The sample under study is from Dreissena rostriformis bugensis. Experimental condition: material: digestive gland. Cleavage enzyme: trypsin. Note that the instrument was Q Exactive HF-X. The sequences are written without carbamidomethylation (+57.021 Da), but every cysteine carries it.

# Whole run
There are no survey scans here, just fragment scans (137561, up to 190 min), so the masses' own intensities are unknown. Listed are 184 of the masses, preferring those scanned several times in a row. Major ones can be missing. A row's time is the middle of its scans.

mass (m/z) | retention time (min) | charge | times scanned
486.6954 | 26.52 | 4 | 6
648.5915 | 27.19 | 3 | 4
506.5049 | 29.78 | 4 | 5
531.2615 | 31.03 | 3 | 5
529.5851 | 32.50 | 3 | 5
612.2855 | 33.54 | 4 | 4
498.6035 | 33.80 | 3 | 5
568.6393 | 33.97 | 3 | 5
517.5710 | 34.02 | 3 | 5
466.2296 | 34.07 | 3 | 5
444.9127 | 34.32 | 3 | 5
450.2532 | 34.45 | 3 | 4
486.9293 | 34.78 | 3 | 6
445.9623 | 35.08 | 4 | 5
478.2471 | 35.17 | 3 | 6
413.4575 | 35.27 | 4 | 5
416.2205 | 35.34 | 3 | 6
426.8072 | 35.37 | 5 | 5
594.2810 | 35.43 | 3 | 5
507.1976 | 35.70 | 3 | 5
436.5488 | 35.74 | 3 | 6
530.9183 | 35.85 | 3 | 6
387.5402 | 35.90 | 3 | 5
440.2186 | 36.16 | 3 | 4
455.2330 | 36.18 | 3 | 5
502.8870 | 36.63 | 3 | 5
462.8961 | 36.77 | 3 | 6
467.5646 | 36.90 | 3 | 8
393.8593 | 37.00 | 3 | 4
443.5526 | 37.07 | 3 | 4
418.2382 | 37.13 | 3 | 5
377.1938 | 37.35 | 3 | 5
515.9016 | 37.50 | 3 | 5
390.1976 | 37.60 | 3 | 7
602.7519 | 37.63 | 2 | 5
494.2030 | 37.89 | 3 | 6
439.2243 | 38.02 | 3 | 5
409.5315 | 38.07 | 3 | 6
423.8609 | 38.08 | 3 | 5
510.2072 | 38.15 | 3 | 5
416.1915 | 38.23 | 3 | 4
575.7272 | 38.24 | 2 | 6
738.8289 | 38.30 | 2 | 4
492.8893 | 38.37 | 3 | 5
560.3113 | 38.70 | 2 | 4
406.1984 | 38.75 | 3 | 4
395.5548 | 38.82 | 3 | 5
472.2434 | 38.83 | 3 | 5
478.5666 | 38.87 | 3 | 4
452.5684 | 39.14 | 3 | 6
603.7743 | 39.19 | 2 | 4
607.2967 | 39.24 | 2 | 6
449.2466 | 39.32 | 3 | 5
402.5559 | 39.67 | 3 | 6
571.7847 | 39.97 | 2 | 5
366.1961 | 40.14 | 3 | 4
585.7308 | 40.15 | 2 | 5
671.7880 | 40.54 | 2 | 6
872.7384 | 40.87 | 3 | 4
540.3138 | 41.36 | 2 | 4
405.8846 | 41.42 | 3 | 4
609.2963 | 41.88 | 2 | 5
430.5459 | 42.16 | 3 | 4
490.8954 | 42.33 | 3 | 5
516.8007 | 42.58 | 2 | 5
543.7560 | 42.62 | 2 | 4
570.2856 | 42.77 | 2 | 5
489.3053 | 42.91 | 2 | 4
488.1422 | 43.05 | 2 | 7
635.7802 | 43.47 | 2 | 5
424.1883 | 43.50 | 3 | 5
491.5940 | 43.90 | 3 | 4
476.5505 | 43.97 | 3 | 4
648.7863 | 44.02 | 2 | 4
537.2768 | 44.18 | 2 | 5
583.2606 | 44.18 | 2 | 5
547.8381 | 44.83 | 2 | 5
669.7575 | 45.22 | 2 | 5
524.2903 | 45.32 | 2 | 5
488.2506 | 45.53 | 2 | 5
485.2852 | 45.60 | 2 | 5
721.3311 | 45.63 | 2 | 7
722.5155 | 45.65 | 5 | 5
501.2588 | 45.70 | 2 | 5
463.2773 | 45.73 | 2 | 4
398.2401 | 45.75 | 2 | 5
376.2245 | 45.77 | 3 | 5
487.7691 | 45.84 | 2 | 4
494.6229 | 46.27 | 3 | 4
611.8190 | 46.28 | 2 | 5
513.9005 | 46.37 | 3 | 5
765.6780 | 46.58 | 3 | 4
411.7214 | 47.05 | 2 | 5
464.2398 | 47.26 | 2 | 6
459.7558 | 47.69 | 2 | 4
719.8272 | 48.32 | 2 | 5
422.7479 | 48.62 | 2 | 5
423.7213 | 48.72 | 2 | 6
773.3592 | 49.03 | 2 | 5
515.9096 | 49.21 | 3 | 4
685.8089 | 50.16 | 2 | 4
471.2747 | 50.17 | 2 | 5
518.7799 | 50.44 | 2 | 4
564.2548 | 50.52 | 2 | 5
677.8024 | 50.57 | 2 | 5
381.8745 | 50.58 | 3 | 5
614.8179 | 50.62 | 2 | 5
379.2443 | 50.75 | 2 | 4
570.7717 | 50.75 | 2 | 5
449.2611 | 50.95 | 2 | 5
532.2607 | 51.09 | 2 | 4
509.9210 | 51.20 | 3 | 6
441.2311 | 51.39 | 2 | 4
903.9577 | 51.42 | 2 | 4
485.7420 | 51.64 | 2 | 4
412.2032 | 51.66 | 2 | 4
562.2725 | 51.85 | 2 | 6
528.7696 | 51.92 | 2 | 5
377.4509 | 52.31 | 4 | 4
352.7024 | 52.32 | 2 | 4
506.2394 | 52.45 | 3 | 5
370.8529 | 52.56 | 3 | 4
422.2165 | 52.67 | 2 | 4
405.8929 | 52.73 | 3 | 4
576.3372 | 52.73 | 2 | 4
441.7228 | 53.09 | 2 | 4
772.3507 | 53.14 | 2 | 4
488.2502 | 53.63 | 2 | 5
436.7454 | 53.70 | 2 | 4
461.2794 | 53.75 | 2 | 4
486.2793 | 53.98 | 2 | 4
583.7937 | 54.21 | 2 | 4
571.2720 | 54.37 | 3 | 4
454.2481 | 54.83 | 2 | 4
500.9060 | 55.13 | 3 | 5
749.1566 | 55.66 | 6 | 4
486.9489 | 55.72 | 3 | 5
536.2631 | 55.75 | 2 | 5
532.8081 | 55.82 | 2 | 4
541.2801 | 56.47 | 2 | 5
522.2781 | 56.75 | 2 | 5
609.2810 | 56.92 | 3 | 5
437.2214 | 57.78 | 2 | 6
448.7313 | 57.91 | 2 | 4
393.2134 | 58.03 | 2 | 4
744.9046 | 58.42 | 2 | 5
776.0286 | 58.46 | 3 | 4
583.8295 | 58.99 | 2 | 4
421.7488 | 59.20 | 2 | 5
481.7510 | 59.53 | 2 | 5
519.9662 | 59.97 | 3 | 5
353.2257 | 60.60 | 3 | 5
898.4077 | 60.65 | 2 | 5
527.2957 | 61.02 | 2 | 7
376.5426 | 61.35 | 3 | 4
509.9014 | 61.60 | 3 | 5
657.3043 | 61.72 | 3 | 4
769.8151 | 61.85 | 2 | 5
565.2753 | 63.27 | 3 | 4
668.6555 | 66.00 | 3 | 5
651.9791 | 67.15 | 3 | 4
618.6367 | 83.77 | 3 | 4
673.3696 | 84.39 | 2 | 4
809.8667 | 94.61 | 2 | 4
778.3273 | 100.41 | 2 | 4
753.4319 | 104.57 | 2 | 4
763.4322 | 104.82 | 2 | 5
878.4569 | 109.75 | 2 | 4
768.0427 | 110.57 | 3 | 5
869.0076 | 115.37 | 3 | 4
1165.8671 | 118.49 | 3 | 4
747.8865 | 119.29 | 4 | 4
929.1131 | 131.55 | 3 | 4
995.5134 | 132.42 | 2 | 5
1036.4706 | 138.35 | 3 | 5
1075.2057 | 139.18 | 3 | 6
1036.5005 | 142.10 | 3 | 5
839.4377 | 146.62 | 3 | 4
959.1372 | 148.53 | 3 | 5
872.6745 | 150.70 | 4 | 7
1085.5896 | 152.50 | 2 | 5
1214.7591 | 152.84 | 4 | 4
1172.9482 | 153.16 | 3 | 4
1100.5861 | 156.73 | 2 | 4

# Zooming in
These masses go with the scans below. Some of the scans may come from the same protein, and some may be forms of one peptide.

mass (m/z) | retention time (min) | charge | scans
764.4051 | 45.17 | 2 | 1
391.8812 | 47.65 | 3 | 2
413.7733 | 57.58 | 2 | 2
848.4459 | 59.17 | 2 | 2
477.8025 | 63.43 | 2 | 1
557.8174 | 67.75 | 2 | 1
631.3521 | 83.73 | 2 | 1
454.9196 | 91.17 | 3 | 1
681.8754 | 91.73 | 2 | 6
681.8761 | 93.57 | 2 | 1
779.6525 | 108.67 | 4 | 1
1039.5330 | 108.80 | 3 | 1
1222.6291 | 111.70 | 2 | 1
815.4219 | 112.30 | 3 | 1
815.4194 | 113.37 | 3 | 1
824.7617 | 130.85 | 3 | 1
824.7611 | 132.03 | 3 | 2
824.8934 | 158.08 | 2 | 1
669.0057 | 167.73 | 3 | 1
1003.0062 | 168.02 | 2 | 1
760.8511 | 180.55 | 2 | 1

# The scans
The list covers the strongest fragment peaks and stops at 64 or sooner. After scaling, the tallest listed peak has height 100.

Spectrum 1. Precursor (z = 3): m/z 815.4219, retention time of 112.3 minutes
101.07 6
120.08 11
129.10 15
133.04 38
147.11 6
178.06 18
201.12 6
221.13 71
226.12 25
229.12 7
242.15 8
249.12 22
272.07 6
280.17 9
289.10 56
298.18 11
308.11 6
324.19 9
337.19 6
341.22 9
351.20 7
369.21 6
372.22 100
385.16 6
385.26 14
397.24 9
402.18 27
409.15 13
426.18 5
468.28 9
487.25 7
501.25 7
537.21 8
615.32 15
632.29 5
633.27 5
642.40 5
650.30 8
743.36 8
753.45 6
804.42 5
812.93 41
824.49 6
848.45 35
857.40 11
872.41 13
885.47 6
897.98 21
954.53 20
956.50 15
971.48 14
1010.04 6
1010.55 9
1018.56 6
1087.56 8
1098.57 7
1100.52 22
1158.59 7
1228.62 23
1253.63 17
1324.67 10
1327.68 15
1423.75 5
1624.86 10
Leading candidate: TFCQLVAPTVVKEVEQGADPQK
Match confidence: confident, 99%
Protein: Saposin B-type domain-containing protein (DPMN_024834, A0A9D4LS46, Dreissena polymorpha)
Assigned peaks:
147.11: y1
372.22: y3
487.25: y4
743.36: y7
872.41: y8
971.48: y9
1100.52: y10
1228.62: y11
1327.68: y12
1624.86: y15
812.93: y15^2
848.45: y16^2
897.98: y17^2
954.53: y18^2
1018.56: y19^2
1098.57: y20^2
249.12: b2
409.15: b3
537.21: b4
650.30: b5
129.10: y1-H2O
804.42: y15-NH3^2
1010.04: y19-NH3^2
632.29: b5-H2O
633.27: b5-NH3
221.13: a2
201.12: int TV
226.12: int PQ
229.12: int EV
242.15: int QL
280.17: int PTV-H2O
289.10: int CQ
298.18: int PTV
308.11: int FC
341.22: int QLV
397.24: int PTVV
402.18: int CQL
501.25: int CQLV
101.07: Q immonium
120.08: F immonium
133.04: C(cam) immonium
1010.55: y19-NH3^2+i

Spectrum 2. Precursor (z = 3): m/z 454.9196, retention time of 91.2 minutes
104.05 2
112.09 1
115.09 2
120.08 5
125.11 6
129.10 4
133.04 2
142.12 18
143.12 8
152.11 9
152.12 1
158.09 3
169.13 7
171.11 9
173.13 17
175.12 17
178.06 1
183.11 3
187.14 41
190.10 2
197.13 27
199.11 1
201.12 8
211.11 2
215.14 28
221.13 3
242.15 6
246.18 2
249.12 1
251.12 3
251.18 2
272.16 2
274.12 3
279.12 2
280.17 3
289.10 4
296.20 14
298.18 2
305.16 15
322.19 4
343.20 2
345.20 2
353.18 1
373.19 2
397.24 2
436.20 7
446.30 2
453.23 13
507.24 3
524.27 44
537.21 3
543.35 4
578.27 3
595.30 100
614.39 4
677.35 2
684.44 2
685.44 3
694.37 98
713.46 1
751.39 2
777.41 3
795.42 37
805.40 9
Compared with scan 1, this peptide measures about 1081.51 Da lighter. Recurring here: scan 1's b2 and b4. Shifted by that mass: scan 1's y12 to 246.18 (y2 here), y15 to 543.35 (y5 here).
Leading candidate: TFCQLVAPTVVK
Match confidence: probable, 90%
Protein: Saposin B-type domain-containing protein (DPMN_024834, A0A9D4LS46, Dreissena polymorpha)
Assigned peaks:
246.18: y2
173.13: y3^2
446.30: y4
543.35: y5
614.39: y6
713.46: y7
249.12: b2
537.21: b4
129.10: y1-H2O
215.14: y4-NH3^2
221.13: a2
120.08: F immonium
133.04: C(cam) immonium

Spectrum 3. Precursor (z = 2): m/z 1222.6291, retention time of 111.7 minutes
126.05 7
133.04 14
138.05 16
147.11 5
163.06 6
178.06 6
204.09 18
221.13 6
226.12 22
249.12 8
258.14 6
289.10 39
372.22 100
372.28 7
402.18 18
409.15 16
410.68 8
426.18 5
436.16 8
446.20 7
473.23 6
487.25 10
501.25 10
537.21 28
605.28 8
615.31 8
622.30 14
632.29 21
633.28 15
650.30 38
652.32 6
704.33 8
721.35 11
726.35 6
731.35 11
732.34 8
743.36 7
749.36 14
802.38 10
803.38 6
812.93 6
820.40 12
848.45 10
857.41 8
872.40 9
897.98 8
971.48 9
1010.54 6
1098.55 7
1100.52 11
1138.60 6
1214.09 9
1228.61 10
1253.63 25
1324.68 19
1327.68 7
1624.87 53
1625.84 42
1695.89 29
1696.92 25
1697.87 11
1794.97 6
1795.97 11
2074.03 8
Same neutral mass as scan 1, in a different charge state. The peaks in common include that scan's y10, y11, y12, y15, y15^2, y16^2, y17^2 and y20^2.
Leading candidate: TFCQLVAPTVVKEVEQGADPQK
Match confidence: confident, 99%
Protein: Saposin B-type domain-containing protein (DPMN_024834, A0A9D4LS46, Dreissena polymorpha)
Assigned peaks:
147.11: y1
372.22: y3
487.25: y4
615.31: y6
743.36: y7
872.40: y8
971.48: y9
1100.52: y10
1228.61: y11
1327.68: y12
1624.87: y15
812.93: y15^2
1695.89: y16
848.45: y16^2
1794.97: y17
897.98: y17^2
1098.55: y20^2
249.12: b2
409.15: b3
537.21: b4
650.30: b5
749.36: b6
820.40: b7
258.14: y2-NH3
726.35: y7-NH3
632.29: b5-H2O
633.28: b5-NH3
731.35: b6-H2O
732.34: b6-NH3
802.38: b7-H2O
803.38: b7-NH3
221.13: a2
622.30: a5
226.12: int PQ
289.10: int CQ
402.18: int CQL
436.16: int FCQ
501.25: int CQLV
133.04: C(cam) immonium
1795.97: y17+i

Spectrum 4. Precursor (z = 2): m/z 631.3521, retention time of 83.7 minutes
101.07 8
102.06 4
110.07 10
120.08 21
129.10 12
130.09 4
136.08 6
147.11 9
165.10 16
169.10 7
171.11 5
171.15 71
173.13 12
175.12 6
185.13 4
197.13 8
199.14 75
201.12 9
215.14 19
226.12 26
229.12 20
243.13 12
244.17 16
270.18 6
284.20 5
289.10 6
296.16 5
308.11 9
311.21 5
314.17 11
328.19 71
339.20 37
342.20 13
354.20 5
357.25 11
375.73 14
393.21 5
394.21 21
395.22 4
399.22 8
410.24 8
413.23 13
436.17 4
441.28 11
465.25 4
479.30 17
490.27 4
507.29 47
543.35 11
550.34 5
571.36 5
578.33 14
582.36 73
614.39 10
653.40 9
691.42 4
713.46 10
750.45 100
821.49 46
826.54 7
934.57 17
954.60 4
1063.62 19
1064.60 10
Against scan 2, this peptide measures about 101.05 Da lighter. Shared peaks include scan 2's y5, y6 and y7. Shifted by that mass: scan 2's b4 to 436.17 (b3 here).
Leading candidate: FCQLVAPTVVK
Match confidence: probable, 85%
Protein: Saposin B-type domain-containing protein (DPMN_024834, A0A9D4LS46, Dreissena polymorpha)
Assigned peaks:
147.11: y1
543.35: y5
614.39: y6
713.46: y7
826.54: y8
954.60: y9
308.11: b2
436.17: b3
129.10: y1-H2O
130.09: y1-NH3
101.07: Q immonium
120.08: F immonium

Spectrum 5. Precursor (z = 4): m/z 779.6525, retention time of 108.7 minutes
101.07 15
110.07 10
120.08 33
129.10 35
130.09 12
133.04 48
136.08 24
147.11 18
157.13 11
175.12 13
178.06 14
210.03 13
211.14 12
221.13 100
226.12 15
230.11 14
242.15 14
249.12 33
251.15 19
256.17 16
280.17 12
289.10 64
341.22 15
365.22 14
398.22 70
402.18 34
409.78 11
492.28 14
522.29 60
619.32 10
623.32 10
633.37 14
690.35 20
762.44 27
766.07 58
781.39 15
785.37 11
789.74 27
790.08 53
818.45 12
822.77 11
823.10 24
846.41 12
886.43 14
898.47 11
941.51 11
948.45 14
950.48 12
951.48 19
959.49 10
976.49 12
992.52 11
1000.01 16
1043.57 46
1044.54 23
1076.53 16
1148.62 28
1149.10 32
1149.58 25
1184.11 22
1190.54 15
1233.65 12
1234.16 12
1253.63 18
Compared with scan 1, the neutral mass is about 671.34 Da heavier. The peaks in common include scan 1's b2 and y1. Shifted by that mass, divided by the ion's charge: that scan's y3 to 1043.57 (y9 here), y15^2 to 1148.62 (y21^2 here), y16^2 to 1184.11 (y22^2 here), y17^2 to 1233.65 (y23^2 here).
Leading candidate: TFCQLVAPTVVKEVEQGADPQKACAQLK
Match confidence: probable, 90%
Protein: Saposin B-type domain-containing protein (DPMN_024834, A0A9D4LS46, Dreissena polymorpha)
Assigned peaks:
147.11: y1
619.32: y5
690.35: y6
818.45: y7
1043.57: y9
522.29: y9^2
886.43: y16^2
950.48: y17^2
1000.01: y18^2
1148.62: y21^2
766.07: y21^3
1184.11: y22^2
789.74: y22^3
1233.65: y23^2
822.77: y23^3
249.12: b2
1149.58: b21^2
129.10: y1-H2O
130.09: y1-NH3
1076.53: b20-H2O^2
221.13: a2
226.12: int PQ
242.15: int QL
289.10: int CQ
341.22: int QLV
402.18: int CQL
101.07: Q immonium
120.08: F immonium
133.04: C(cam) immonium
790.08: y22^3+i
823.10: y23^3+i
Looks chimeric with: AALLNQYYQEAFK [z=2] - b3 256.17, y3 365.22, y7 948.45, y9 1190.54

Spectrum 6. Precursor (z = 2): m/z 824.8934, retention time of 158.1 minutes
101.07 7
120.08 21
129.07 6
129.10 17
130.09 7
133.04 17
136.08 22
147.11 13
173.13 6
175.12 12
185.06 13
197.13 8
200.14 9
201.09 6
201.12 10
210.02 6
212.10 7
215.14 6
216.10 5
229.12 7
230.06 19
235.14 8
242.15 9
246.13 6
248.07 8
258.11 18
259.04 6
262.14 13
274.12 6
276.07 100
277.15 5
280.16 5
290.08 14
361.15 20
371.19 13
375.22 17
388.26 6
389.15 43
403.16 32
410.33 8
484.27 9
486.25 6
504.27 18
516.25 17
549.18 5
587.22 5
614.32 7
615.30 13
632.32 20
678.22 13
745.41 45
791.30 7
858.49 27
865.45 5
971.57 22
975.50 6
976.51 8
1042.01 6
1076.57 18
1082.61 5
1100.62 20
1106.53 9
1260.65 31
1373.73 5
Leading candidate: CDICELIIQELDK
Match confidence: probable, 90%
Protein: Saposin B-type domain-containing protein (DPMN_024834, A0A9D4LS46, Dreissena polymorpha)
Assigned peaks:
147.11: y1
262.14: y2
375.22: y3
504.27: y4
632.32: y5
745.41: y6
858.49: y7
971.57: y8
1100.62: y9
1260.65: y10
1373.73: y11
276.07: b2
389.15: b3
549.18: b4
678.22: b5
791.30: b6
129.10: y1-H2O
130.09: y1-NH3
486.25: y4-H2O
614.32: y5-H2O
615.30: y5-NH3
1082.61: y9-H2O
133.04: a1
248.07: a2
361.15: a3
201.12: int DI-CO
229.12: int DI
242.15: int IQ
246.13: int IC-CO
258.11: int QE
274.12: int IC
290.08: int CE
371.19: int IQE
403.16: int ICE
484.27: int IIQE
516.25: int ICEL
101.07: Q immonium

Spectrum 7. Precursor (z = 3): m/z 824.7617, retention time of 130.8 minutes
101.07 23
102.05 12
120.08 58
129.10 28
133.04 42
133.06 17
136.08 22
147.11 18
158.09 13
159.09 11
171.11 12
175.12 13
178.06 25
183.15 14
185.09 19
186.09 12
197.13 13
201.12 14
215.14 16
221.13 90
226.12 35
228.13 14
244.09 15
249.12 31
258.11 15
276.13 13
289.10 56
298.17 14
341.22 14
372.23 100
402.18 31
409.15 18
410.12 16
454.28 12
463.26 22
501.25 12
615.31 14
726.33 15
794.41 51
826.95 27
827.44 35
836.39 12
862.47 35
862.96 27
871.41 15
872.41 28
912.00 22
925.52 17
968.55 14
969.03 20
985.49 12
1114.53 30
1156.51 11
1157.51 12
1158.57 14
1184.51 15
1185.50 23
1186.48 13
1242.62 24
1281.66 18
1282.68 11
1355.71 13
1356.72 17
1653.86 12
Leading candidate: TFCQLVAPTVVK[Methyl]E[Methyl]VEQGADPQK
Match confidence: possible, 40%
Alternatives: TFCQLVAPTVVK[Methyl]EVE[Methyl]QGADPQK, unlikely, 25%
Localization is not certain.
Protein: Saposin B-type domain-containing protein (DPMN_024834, A0A9D4LS46, Dreissena polymorpha), if the peptide is right
Assigned peaks (best match):
147.11: y1
372.23: y3
615.31: y6
872.41: y8
1114.53: y10
1355.71: y12
826.95: y15^2
862.47: y16^2
912.00: y17^2
968.55: y18^2
249.12: b2
409.15: b3
129.10: y1-H2O
221.13: a2
244.09: int GAD
298.17: int PTV
341.22: int QLV
402.18: int CQL
501.25: int CQLV
101.07: Q immonium
102.05: E immonium
120.08: F immonium
133.04: C(cam) immonium
827.44: y15^2+i
1356.72: y12+i

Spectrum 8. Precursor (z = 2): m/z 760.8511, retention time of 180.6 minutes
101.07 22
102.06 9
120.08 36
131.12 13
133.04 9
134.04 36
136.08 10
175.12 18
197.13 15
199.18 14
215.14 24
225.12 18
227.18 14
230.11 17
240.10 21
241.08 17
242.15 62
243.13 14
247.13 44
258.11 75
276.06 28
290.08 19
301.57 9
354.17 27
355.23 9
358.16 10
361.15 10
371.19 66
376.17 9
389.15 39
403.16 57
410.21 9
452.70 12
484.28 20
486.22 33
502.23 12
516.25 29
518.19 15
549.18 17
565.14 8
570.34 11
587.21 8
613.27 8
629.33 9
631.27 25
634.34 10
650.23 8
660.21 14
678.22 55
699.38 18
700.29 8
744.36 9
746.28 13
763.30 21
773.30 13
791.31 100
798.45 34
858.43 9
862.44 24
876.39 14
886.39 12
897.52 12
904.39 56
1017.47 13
Against scan 6, the neutral mass is about 128.08 Da lighter. Shared peaks include scan 6's b2, b3, b4, b5 and b6.
Leading candidate: CDICELIIQELD
Match confidence: confident, 99%
Protein: Saposin B-type domain-containing protein (DPMN_024834, A0A9D4LS46, Dreissena polymorpha)
Assigned peaks:
134.04: y1
247.13: y2
376.17: y3
276.06: b2
389.15: b3
549.18: b4
678.22: b5
791.31: b6
904.39: b7
1017.47: b8
358.16: y3-H2O
486.22: y4-H2O
660.21: b5-H2O
773.30: b6-H2O
886.39: b7-H2O
133.04: a1
361.15: a3
355.23: int IIQ
371.19: int IQE
403.16: int ICE
484.28: int IIQE
516.25: int ICEL
518.19: int DICE
101.07: Q immonium
102.06: E immonium

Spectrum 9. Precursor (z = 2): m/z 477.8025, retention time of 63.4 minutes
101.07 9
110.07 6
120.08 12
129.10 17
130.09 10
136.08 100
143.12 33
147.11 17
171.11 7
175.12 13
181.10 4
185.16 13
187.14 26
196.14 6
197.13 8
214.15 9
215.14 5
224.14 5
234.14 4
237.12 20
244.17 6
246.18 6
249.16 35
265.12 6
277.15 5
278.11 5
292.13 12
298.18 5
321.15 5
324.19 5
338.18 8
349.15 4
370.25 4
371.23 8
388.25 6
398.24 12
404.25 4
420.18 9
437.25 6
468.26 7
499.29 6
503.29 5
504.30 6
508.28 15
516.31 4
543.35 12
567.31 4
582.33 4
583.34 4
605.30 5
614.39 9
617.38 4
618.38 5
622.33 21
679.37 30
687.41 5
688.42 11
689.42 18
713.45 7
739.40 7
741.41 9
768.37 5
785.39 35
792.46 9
Relative to scan 4, the neutral mass is about 307.10 Da lighter. Shared peaks include that scan's y1, y5, y6 and y7.
Leading candidate: QLVAPTVVK
Match confidence: probable, 85%
Protein: Saposin B-type domain-containing protein (DPMN_024834, A0A9D4LS46, Dreissena polymorpha)
Assigned peaks:
147.11: y1
246.18: y2
543.35: y5
614.39: y6
713.45: y7
129.10: y1-H2O
130.09: y1-NH3
215.14: y4-NH3^2
224.14: b2-H2O
324.19: b3-NH3
101.07: a1
214.15: a2

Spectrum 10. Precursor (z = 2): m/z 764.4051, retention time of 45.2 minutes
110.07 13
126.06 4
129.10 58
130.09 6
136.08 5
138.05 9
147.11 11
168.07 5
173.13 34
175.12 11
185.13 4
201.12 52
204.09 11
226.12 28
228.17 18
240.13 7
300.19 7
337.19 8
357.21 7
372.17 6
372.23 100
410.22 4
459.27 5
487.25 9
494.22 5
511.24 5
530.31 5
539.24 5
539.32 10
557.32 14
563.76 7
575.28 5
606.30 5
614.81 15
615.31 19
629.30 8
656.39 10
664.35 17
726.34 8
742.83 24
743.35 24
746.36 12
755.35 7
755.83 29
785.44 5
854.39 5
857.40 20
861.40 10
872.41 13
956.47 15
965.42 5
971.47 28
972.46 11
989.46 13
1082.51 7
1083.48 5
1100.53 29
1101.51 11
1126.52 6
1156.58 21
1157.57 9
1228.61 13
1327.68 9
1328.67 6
Compared with scan 3, the neutral mass is about 916.45 Da lighter. Recurring here: scan 3's y3, y4, y6, y8, y9, y10, y11 and y12.
Leading candidate: TVVKEVEQGADPQK
Match confidence: confident, 99%
Protein: Saposin B-type domain-containing protein (DPMN_024834, A0A9D4LS46, Dreissena polymorpha)
Assigned peaks:
147.11: y1
372.23: y3
487.25: y4
615.31: y6
872.41: y8
971.47: y9
1100.53: y10
1228.61: y11
614.81: y11^2
1327.68: y12
664.35: y12^2
201.12: b2
300.19: b3
557.32: b5
656.39: b6
785.44: b7
1156.58: b11
129.10: y1-H2O
130.09: y1-NH3
726.34: y7-NH3
854.39: y8-H2O
1082.51: y10-H2O
1083.48: y10-NH3
606.30: y11-NH3^2
539.32: b5-H2O
173.13: a2
226.12: int PQ
228.17: int VK
357.21: int VKE

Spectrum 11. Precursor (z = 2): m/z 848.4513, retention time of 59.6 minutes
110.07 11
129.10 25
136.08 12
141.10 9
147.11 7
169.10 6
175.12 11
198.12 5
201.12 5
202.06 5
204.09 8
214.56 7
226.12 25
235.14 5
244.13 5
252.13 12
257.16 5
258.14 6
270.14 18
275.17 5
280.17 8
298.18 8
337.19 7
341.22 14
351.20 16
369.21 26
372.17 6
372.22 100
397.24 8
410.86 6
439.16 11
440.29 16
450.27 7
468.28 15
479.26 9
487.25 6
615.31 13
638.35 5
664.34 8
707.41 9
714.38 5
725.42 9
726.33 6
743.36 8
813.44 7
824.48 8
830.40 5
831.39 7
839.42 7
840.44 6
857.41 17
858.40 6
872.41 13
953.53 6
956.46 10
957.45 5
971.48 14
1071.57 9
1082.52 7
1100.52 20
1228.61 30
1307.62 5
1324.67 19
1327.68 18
Against scan 10, the neutral mass is about 168.09 Da heavier. The peaks in common include scan 10's y4, y6, y8, y9, y10, y11, y12 and y12^2. Moved by the same mass: that scan's b2 to 369.21 (b4 here), b3 to 468.28 (b5 here), b5 to 725.42 (b7 here), b6 to 824.48 (b8 here), b7 to 953.53 (b9 here).
Leading candidate: APTVVKEVEQGADPQK
Match confidence: confident, 99%
Protein: Saposin B-type domain-containing protein (DPMN_024834, A0A9D4LS46, Dreissena polymorpha)
Assigned peaks:
147.11: y1
275.17: y2
372.22: y3
487.25: y4
615.31: y6
743.36: y7
872.41: y8
971.48: y9
1100.52: y10
1228.61: y11
1327.68: y12
664.34: y12^2
169.10: b2
270.14: b3
369.21: b4
468.28: b5
725.42: b7
824.48: b8
953.53: b9
1324.67: b13
129.10: y1-H2O
257.16: y2-H2O
258.14: y2-NH3
252.13: b3-H2O
351.20: b4-H2O
450.27: b5-H2O
707.41: b7-H2O
141.10: a2
341.22: a4
440.29: a5
198.12: int PQ-CO
201.12: int TV
226.12: int PQ
280.17: int PTV-H2O
298.18: int PTV
397.24: int PTVV

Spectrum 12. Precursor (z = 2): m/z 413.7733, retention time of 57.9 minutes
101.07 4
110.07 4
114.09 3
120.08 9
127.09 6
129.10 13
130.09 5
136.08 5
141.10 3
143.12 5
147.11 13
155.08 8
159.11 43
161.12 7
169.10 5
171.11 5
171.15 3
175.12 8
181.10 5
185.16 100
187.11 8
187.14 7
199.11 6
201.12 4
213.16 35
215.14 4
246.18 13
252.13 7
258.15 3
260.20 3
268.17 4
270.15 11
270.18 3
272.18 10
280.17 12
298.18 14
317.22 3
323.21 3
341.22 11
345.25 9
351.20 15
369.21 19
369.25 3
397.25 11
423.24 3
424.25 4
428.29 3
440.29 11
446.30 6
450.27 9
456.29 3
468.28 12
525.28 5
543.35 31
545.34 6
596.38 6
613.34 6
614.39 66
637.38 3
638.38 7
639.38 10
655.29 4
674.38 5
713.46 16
Compared with scan 9, this peptide measures about 128.06 Da lighter. The peaks in common include scan 9's y1, y2, y5, y6 and y7.
Leading candidate: LVAPTVVK
Match confidence: confident, 99%
Protein: Saposin B-type domain-containing protein (DPMN_024834, A0A9D4LS46, Dreissena polymorpha)
Assigned peaks:
147.11: y1
246.18: y2
345.25: y3
446.30: y4
543.35: y5
272.18: y5^2
614.39: y6
713.46: y7
213.16: b2
129.10: y1-H2O
130.09: y1-NH3
428.29: y4-H2O
215.14: y4-NH3^2
596.38: y6-H2O
185.16: a2
141.10: int AP-CO
143.12: int VA-CO
169.10: int AP
171.11: int VA
181.10: int PT-H2O
199.11: int PT
201.12: int TV
252.13: int APT-H2O
268.17: int VAP
270.15: int APT
280.17: int PTV-H2O
298.18: int PTV
369.21: int VAPT
397.25: int PTVV

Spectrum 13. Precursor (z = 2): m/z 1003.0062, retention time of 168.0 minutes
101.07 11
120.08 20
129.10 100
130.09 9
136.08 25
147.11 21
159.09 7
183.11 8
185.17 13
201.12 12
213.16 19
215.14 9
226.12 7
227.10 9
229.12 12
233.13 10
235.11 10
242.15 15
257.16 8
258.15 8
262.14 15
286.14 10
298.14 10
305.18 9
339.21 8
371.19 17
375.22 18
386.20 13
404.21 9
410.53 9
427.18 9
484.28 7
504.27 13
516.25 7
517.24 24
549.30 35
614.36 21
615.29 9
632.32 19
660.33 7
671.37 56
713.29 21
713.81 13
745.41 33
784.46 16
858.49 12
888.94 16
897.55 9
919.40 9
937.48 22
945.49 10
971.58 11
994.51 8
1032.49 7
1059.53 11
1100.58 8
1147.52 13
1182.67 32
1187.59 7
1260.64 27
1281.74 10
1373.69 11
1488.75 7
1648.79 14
Compared with scan 6, this peptide measures about 356.23 Da heavier. The peaks in common include scan 6's y2, y3, y4, y5, y6, y7, y8 and y10. Moved by the same mass: scan 6's b6 to 1147.52 (b9 here).
Leading candidate: DIKCDICELIIQELDK
Match confidence: confident, 99%
Protein: Saposin B-type domain-containing protein (DPMN_024834, A0A9D4LS46, Dreissena polymorpha)
Assigned peaks:
147.11: y1
262.14: y2
375.22: y3
504.27: y4
632.32: y5
745.41: y6
858.49: y7
971.58: y8
1260.64: y10
1488.75: y12
1648.79: y13
888.94: y14^2
945.49: y15^2
229.12: b2
517.24: b4
1147.52: b9
1373.69: b11
129.10: y1-H2O
130.09: y1-NH3
615.29: y5-NH3
339.21: b3-H2O
201.12: a2
371.19: int IQE
484.28: int IIQE
516.25: int ICEL
101.07: Q immonium

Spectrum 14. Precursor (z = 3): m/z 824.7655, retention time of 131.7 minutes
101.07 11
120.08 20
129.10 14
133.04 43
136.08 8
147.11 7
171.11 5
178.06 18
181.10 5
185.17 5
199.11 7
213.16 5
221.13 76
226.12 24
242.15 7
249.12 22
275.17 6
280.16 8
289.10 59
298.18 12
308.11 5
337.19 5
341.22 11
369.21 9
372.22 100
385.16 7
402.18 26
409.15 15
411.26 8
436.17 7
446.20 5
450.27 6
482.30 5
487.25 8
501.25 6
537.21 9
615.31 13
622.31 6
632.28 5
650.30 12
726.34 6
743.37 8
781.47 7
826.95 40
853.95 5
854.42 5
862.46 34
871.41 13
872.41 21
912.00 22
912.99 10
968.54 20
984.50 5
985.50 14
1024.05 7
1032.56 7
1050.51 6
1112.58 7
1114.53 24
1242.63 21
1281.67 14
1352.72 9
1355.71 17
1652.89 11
Leading candidate: TFCQLVAPTVVK[Methyl]E[Methyl]VEQGADPQK
Match confidence: unlikely, 30%
Alternatives: TFCQLVAPTVVK[Methyl]EVE[Methyl]QGADPQK, unlikely, 20%
Localization is not certain.
Protein: Saposin B-type domain-containing protein (DPMN_024834, A0A9D4LS46, Dreissena polymorpha), if the peptide is right
Assigned peaks (best match):
147.11: y1
275.17: y2
372.22: y3
487.25: y4
615.31: y6
743.37: y7
872.41: y8
1114.53: y10
1355.71: y12
1652.89: y15
826.95: y15^2
862.46: y16^2
912.00: y17^2
968.54: y18^2
1032.56: y19^2
1112.58: y20^2
249.12: b2
409.15: b3
537.21: b4
650.30: b5
129.10: y1-H2O
726.34: y7-NH3
853.95: y16-NH3^2
1024.05: y19-NH3^2
632.28: b5-H2O
221.13: a2
171.11: int VA
181.10: int PT-H2O
185.17: int LV-CO
199.11: int PT
213.16: int LV
226.12: int PQ
242.15: int QL
280.16: int PTV-H2O
289.10: int CQ
298.18: int PTV
308.11: int FC
341.22: int QLV
369.21: int VAPT
402.18: int CQL
436.17: int FCQ
501.25: int CQLV
101.07: Q immonium
120.08: F immonium
133.04: C(cam) immonium

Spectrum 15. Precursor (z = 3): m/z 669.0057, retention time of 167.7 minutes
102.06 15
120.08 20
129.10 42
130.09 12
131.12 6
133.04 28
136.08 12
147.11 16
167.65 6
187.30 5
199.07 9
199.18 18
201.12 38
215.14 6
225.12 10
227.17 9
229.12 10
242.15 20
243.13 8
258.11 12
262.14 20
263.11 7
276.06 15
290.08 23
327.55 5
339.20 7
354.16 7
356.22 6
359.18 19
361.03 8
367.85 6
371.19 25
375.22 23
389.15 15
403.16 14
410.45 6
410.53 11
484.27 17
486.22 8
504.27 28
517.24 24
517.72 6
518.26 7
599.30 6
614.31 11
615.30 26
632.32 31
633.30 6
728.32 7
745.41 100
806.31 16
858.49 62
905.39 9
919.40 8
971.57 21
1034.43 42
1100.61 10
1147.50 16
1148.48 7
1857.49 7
The same neutral mass as scan 13, in a different charge state and at about the same time. The peaks in common include scan 13's y1, y2, y3, y4, y5, y6, y7 and y8.
Leading candidate: DIKCDICELIIQELDK
Match confidence: confident, 99%
Protein: Saposin B-type domain-containing protein (DPMN_024834, A0A9D4LS46, Dreissena polymorpha)
Assigned peaks:
147.11: y1
262.14: y2
375.22: y3
504.27: y4
632.32: y5
745.41: y6
858.49: y7
971.57: y8
1100.61: y9
229.12: b2
517.24: b4
905.39: b7
1034.43: b8
517.72: b8^2
1147.50: b9
129.10: y1-H2O
130.09: y1-NH3
614.31: y5-H2O
615.30: y5-NH3
339.20: b3-H2O
728.32: b6-NH3
201.12: a2
199.18: int LI-CO
215.14: int EL-CO
225.12: int EL-H2O
227.17: int LI
242.15: int IQ
243.13: int EL
258.11: int QE
276.06: int CD
290.08: int CE
356.22: int ELI
371.19: int IQE
389.15: int CDI
403.16: int ICE
484.27: int IIQE
486.22: int QELD
102.06: E immonium
133.04: C(cam) immonium

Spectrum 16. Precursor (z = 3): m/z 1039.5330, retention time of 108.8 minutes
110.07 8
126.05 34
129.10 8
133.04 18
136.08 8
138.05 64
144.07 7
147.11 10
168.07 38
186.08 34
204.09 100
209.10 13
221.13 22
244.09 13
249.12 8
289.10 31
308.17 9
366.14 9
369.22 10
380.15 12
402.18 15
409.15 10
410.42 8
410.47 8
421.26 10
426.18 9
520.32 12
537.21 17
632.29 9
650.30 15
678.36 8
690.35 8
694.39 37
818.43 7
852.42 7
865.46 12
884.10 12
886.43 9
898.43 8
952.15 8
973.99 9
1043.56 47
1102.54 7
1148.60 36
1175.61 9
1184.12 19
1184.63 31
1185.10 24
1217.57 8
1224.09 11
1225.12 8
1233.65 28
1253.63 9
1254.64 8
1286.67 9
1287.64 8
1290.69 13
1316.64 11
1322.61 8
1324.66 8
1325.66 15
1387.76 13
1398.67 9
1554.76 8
Leading candidate: TFCQLVAPTVVKEVEQGADPQKACAQLK via the M+1 peak
Match confidence: probable, 90%
Protein: Saposin B-type domain-containing protein (DPMN_024834, A0A9D4LS46, Dreissena polymorpha)
Assigned peaks:
147.11: y1
1043.56: y9
886.43: y16^2
1148.60: y21^2
1184.12: y22^2
1233.65: y23^2
249.12: b2
409.15: b3
537.21: b4
650.30: b5
129.10: y1-H2O
1175.61: y22-NH3^2
221.13: a2
244.09: int GAD
402.18: int CQL
133.04: C(cam) immonium
1184.63: y22^2+i

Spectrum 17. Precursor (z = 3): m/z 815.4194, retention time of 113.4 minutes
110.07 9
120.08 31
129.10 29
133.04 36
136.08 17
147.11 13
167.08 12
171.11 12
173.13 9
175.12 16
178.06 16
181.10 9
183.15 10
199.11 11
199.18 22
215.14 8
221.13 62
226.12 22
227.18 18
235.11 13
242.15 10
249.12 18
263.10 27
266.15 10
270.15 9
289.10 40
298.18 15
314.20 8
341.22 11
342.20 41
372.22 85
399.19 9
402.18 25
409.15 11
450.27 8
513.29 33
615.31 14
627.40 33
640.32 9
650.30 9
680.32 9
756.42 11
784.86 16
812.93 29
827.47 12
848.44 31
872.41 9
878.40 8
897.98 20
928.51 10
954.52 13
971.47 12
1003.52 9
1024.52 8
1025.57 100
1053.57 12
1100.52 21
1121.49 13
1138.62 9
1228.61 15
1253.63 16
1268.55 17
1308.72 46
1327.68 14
The same neutral mass as scan 3, at another charge, but 2 min later. Recurring here: that scan's y8, y9, y10, y11, y12, y15^2, y16^2 and y17^2.
Leading candidate: TFCQLVAPTVVKEVEQGADPQK
Match confidence: confident, 99%
Protein: Saposin B-type domain-containing protein (DPMN_024834, A0A9D4LS46, Dreissena polymorpha)
Assigned peaks:
147.11: y1
372.22: y3
615.31: y6
872.41: y8
971.47: y9
1100.52: y10
1228.61: y11
1327.68: y12
812.93: y15^2
848.44: y16^2
897.98: y17^2
954.52: y18^2
249.12: b2
409.15: b3
650.30: b5
129.10: y1-H2O
221.13: a2
270.15: int APT
298.18: int PTV
341.22: int QLV
402.18: int CQL
120.08: F immonium
133.04: C(cam) immonium

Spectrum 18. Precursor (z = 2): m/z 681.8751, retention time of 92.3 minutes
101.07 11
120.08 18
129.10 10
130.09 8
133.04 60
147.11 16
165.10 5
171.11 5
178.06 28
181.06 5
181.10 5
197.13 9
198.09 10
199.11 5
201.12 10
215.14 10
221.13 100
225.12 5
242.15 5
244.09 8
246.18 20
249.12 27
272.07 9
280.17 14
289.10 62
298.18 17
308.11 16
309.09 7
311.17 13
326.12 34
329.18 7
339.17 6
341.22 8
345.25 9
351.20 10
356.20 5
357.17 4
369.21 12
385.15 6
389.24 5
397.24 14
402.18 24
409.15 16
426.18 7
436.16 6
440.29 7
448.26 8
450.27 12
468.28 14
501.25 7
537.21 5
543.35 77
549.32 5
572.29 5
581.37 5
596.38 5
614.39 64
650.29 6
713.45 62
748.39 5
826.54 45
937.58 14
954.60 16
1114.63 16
Same neutral mass as scan 2, at another charge. Recurring here: that scan's b2, y2, y5, y6 and y7.
Leading candidate: TFCQLVAPTVVK
Match confidence: confident, 99%
Protein: Saposin B-type domain-containing protein (DPMN_024834, A0A9D4LS46, Dreissena polymorpha)
Assigned peaks:
147.11: y1
246.18: y2
345.25: y3
543.35: y5
614.39: y6
713.45: y7
826.54: y8
954.60: y9
1114.63: y10
249.12: b2
409.15: b3
650.29: b5
129.10: y1-H2O
130.09: y1-NH3
596.38: y6-H2O
937.58: y9-NH3
221.13: a2
171.11: int VA
181.10: int PT-H2O
199.11: int PT
201.12: int TV
242.15: int QL
280.17: int PTV-H2O
289.10: int CQ
298.18: int PTV
308.11: int FC
341.22: int QLV
397.24: int PTVV
402.18: int CQL
436.16: int FCQ
501.25: int CQLV
101.07: Q immonium
120.08: F immonium
133.04: C(cam) immonium

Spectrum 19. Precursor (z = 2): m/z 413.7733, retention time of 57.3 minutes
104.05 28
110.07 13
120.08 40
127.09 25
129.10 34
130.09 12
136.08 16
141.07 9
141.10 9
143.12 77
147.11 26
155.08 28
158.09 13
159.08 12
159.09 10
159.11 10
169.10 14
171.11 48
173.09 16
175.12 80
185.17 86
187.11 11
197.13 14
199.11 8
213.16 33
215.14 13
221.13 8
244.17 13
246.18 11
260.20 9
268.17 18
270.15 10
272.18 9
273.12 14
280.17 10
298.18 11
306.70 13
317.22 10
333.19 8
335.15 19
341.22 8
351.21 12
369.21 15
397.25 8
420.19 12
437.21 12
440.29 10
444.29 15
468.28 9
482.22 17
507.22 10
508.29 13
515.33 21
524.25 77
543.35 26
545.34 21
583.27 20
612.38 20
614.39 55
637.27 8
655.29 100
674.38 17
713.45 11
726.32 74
Same precursor as scan 12. Shared peaks include scan 12's b2, y1, y2, y5, y5^2, y6 and y7.
Leading candidate: LVAPTVVK
Match confidence: confident, 98%
Protein: Saposin B-type domain-containing protein (DPMN_024834, A0A9D4LS46, Dreissena polymorpha)
Assigned peaks:
147.11: y1
246.18: y2
543.35: y5
272.18: y5^2
614.39: y6
713.45: y7
213.16: b2
129.10: y1-H2O
130.09: y1-NH3
215.14: y4-NH3^2
185.17: a2

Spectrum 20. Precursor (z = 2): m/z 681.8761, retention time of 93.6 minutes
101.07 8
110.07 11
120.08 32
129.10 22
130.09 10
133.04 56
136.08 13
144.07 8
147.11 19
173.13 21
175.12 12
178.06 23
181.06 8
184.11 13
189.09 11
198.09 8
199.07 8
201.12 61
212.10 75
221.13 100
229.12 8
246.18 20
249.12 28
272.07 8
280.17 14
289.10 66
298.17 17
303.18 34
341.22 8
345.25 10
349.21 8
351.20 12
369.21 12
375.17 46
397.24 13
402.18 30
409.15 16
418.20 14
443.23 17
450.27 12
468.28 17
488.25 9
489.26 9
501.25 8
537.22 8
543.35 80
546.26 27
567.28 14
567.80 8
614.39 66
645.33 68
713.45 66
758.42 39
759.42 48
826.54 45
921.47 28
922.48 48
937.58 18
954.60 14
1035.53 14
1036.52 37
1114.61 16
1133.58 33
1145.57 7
The same neutral mass as scan 2, in a different charge state, but 2 min later. The peaks in common include that scan's b2, b4, y2, y5, y6 and y7.
Leading candidate: TFCQLVAPTVVK
Match confidence: confident, 99%
Protein: Saposin B-type domain-containing protein (DPMN_024834, A0A9D4LS46, Dreissena polymorpha)
Assigned peaks:
147.11: y1
246.18: y2
345.25: y3
543.35: y5
614.39: y6
713.45: y7
826.54: y8
954.60: y9
249.12: b2
409.15: b3
537.22: b4
129.10: y1-H2O
130.09: y1-NH3
937.58: y9-NH3
221.13: a2
280.17: int PTV-H2O
298.17: int PTV
341.22: int QLV
369.21: int VAPT
402.18: int CQL
501.25: int CQLV
101.07: Q immonium
120.08: F immonium
133.04: C(cam) immonium
Looks chimeric with: DLPNYIVQDAGR [z=2] - y1 175.12, b2 229.12, y3 303.18, y4 418.20, y5 546.26, y6 645.33, y7 758.42, y8 921.47

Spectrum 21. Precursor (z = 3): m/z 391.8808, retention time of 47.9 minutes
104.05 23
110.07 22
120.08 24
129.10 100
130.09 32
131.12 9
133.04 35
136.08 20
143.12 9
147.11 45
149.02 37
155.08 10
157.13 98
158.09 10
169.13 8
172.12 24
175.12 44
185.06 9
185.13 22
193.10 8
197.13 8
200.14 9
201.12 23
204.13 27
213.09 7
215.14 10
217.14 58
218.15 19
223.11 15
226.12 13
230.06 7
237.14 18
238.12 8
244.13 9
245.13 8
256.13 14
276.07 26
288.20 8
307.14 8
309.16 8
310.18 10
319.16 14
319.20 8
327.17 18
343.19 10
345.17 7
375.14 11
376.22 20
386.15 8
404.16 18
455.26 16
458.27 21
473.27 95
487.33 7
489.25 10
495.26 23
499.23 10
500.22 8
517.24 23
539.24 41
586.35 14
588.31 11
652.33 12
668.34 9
Leading candidate: ALCDKLPGTAK
Match confidence: confident, 99%
Protein: Saposin B-type domain-containing protein (DPMN_024834, A0A9D4LS46, Dreissena polymorpha)
Assigned peaks:
147.11: y1
218.15: y2
319.20: y3
376.22: y4
473.27: y5
237.14: y5^2
495.26: y9^2
185.13: b2
129.10: y1-H2O
130.09: y1-NH3
200.14: y2-H2O
201.12: y2-NH3
455.26: y5-H2O
157.13: a2
238.12: int PGT-H2O
256.13: int PGT
327.17: int PGTA
404.16: int CDK
517.24: int LCDK
133.04: C(cam) immonium

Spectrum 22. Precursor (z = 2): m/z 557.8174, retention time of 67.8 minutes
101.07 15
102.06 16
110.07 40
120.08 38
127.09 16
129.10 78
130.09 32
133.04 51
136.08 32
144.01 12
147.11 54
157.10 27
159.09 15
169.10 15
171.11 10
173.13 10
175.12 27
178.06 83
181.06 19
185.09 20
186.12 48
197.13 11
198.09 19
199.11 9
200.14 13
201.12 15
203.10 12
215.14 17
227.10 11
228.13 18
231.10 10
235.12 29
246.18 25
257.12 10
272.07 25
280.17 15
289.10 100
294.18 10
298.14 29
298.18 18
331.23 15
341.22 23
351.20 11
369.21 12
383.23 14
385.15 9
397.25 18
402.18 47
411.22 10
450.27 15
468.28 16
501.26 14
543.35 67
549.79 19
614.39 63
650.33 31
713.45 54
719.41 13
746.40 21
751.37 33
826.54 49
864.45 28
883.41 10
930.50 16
Relative to scan 4, this peptide measures about 147.07 Da lighter. Recurring here: that scan's y1, y5, y6, y7 and y8. Shifted by that mass: scan 4's b3 to 289.10 (b2 here).
Leading candidate: CQLVAPTVVK
Match confidence: confident, 99%
Protein: Saposin B-type domain-containing protein (DPMN_024834, A0A9D4LS46, Dreissena polymorpha)
Assigned peaks:
147.11: y1
246.18: y2
543.35: y5
614.39: y6
713.45: y7
826.54: y8
289.10: b2
402.18: b3
129.10: y1-H2O
130.09: y1-NH3
272.07: b2-NH3
385.15: b3-NH3
133.04: a1
280.17: int PTV-H2O
298.18: int PTV
341.22: int QLV
369.21: int VAPT
397.25: int PTVV
101.07: Q immonium

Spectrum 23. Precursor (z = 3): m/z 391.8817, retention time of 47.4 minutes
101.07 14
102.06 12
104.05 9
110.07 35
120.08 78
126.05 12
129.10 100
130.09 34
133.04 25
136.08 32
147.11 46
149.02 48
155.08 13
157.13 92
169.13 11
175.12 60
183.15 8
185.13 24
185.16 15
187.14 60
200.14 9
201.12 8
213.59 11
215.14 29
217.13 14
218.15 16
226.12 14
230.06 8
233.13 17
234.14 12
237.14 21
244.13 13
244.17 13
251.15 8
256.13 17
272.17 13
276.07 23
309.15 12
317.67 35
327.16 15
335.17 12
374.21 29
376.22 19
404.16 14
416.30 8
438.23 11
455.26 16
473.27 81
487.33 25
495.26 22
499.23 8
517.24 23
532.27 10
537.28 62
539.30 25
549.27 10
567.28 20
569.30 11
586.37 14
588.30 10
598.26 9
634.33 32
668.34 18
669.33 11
The same precursor as scan 21 and at about the same time. Recurring here: scan 21's b2, y1, y2, y4, y5, y5^2 and y9^2.
Leading candidate: ALCDKLPGTAK
Match confidence: confident, 99%
Protein: Saposin B-type domain-containing protein (DPMN_024834, A0A9D4LS46, Dreissena polymorpha)
Assigned peaks:
147.11: y1
218.15: y2
376.22: y4
473.27: y5
237.14: y5^2
495.26: y9^2
185.13: b2
129.10: y1-H2O
130.09: y1-NH3
200.14: y2-H2O
201.12: y2-NH3
455.26: y5-H2O
157.13: a2
256.13: int PGT
327.16: int PGTA
404.16: int CDK
517.24: int LCDK
133.04: C(cam) immonium

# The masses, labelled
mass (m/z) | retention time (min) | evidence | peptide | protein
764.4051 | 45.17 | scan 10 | TVVKEVEQGADPQK | Saposin B-type domain-containing protein (A0A9D4LS46)
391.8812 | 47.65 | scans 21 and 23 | ALCDKLPGTAK | Saposin B-type domain-containing protein (A0A9D4LS46)
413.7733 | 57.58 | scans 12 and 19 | LVAPTVVK | Saposin B-type domain-containing protein (A0A9D4LS46)
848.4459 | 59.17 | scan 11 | APTVVKEVEQGADPQK | Saposin B-type domain-containing protein (A0A9D4LS46)
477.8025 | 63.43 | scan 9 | QLVAPTVVK | Saposin B-type domain-containing protein (A0A9D4LS46)
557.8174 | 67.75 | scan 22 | CQLVAPTVVK | Saposin B-type domain-containing protein (A0A9D4LS46)
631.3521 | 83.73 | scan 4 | FCQLVAPTVVK | Saposin B-type domain-containing protein (A0A9D4LS46)
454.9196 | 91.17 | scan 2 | TFCQLVAPTVVK | Saposin B-type domain-containing protein (A0A9D4LS46)
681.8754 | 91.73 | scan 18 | TFCQLVAPTVVK | Saposin B-type domain-containing protein (A0A9D4LS46)
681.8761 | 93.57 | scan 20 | TFCQLVAPTVVK | Saposin B-type domain-containing protein (A0A9D4LS46)
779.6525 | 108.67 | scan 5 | TFCQLVAPTVVKEVEQGADPQKACAQLK | Saposin B-type domain-containing protein (A0A9D4LS46)
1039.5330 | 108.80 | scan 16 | TFCQLVAPTVVKEVEQGADPQKACAQLK via the M+1 peak | Saposin B-type domain-containing protein (A0A9D4LS46)
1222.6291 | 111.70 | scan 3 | TFCQLVAPTVVKEVEQGADPQK | Saposin B-type domain-containing protein (A0A9D4LS46)
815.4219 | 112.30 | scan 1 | TFCQLVAPTVVKEVEQGADPQK | Saposin B-type domain-containing protein (A0A9D4LS46)
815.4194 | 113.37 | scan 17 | TFCQLVAPTVVKEVEQGADPQK | Saposin B-type domain-containing protein (A0A9D4LS46)
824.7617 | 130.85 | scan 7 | TFCQLVAPTVVK[Methyl]E[Methyl]VEQGADPQK (only a guess) | Saposin B-type domain-containing protein (A0A9D4LS46), if the peptide is right
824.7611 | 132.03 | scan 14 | TFCQLVAPTVVK[Methyl]E[Methyl]VEQGADPQK (only a guess) | Saposin B-type domain-containing protein (A0A9D4LS46), if the peptide is right
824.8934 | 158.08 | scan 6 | CDICELIIQELDK | Saposin B-type domain-containing protein (A0A9D4LS46)
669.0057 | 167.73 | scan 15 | DIKCDICELIIQELDK | Saposin B-type domain-containing protein (A0A9D4LS46)
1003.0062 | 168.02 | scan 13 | DIKCDICELIIQELDK | Saposin B-type domain-containing protein (A0A9D4LS46)
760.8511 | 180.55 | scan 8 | CDICELIIQELD | Saposin B-type domain-containing protein (A0A9D4LS46)

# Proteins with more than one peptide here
- Scans 1, 2, 3, 4, 5, 6, 8, 9, 10, 11, 12, 13, 15, 16, 17, 18, 19, 20, 21, 22 and 23: 13 peptides of Saposin B-type domain-containing protein (DPMN_024834, A0A9D4LS46, Dreissena polymorpha). These scans cover residues 22-37 and 54-92 of its 406 residues. Scans 7 and 14 may belong here too.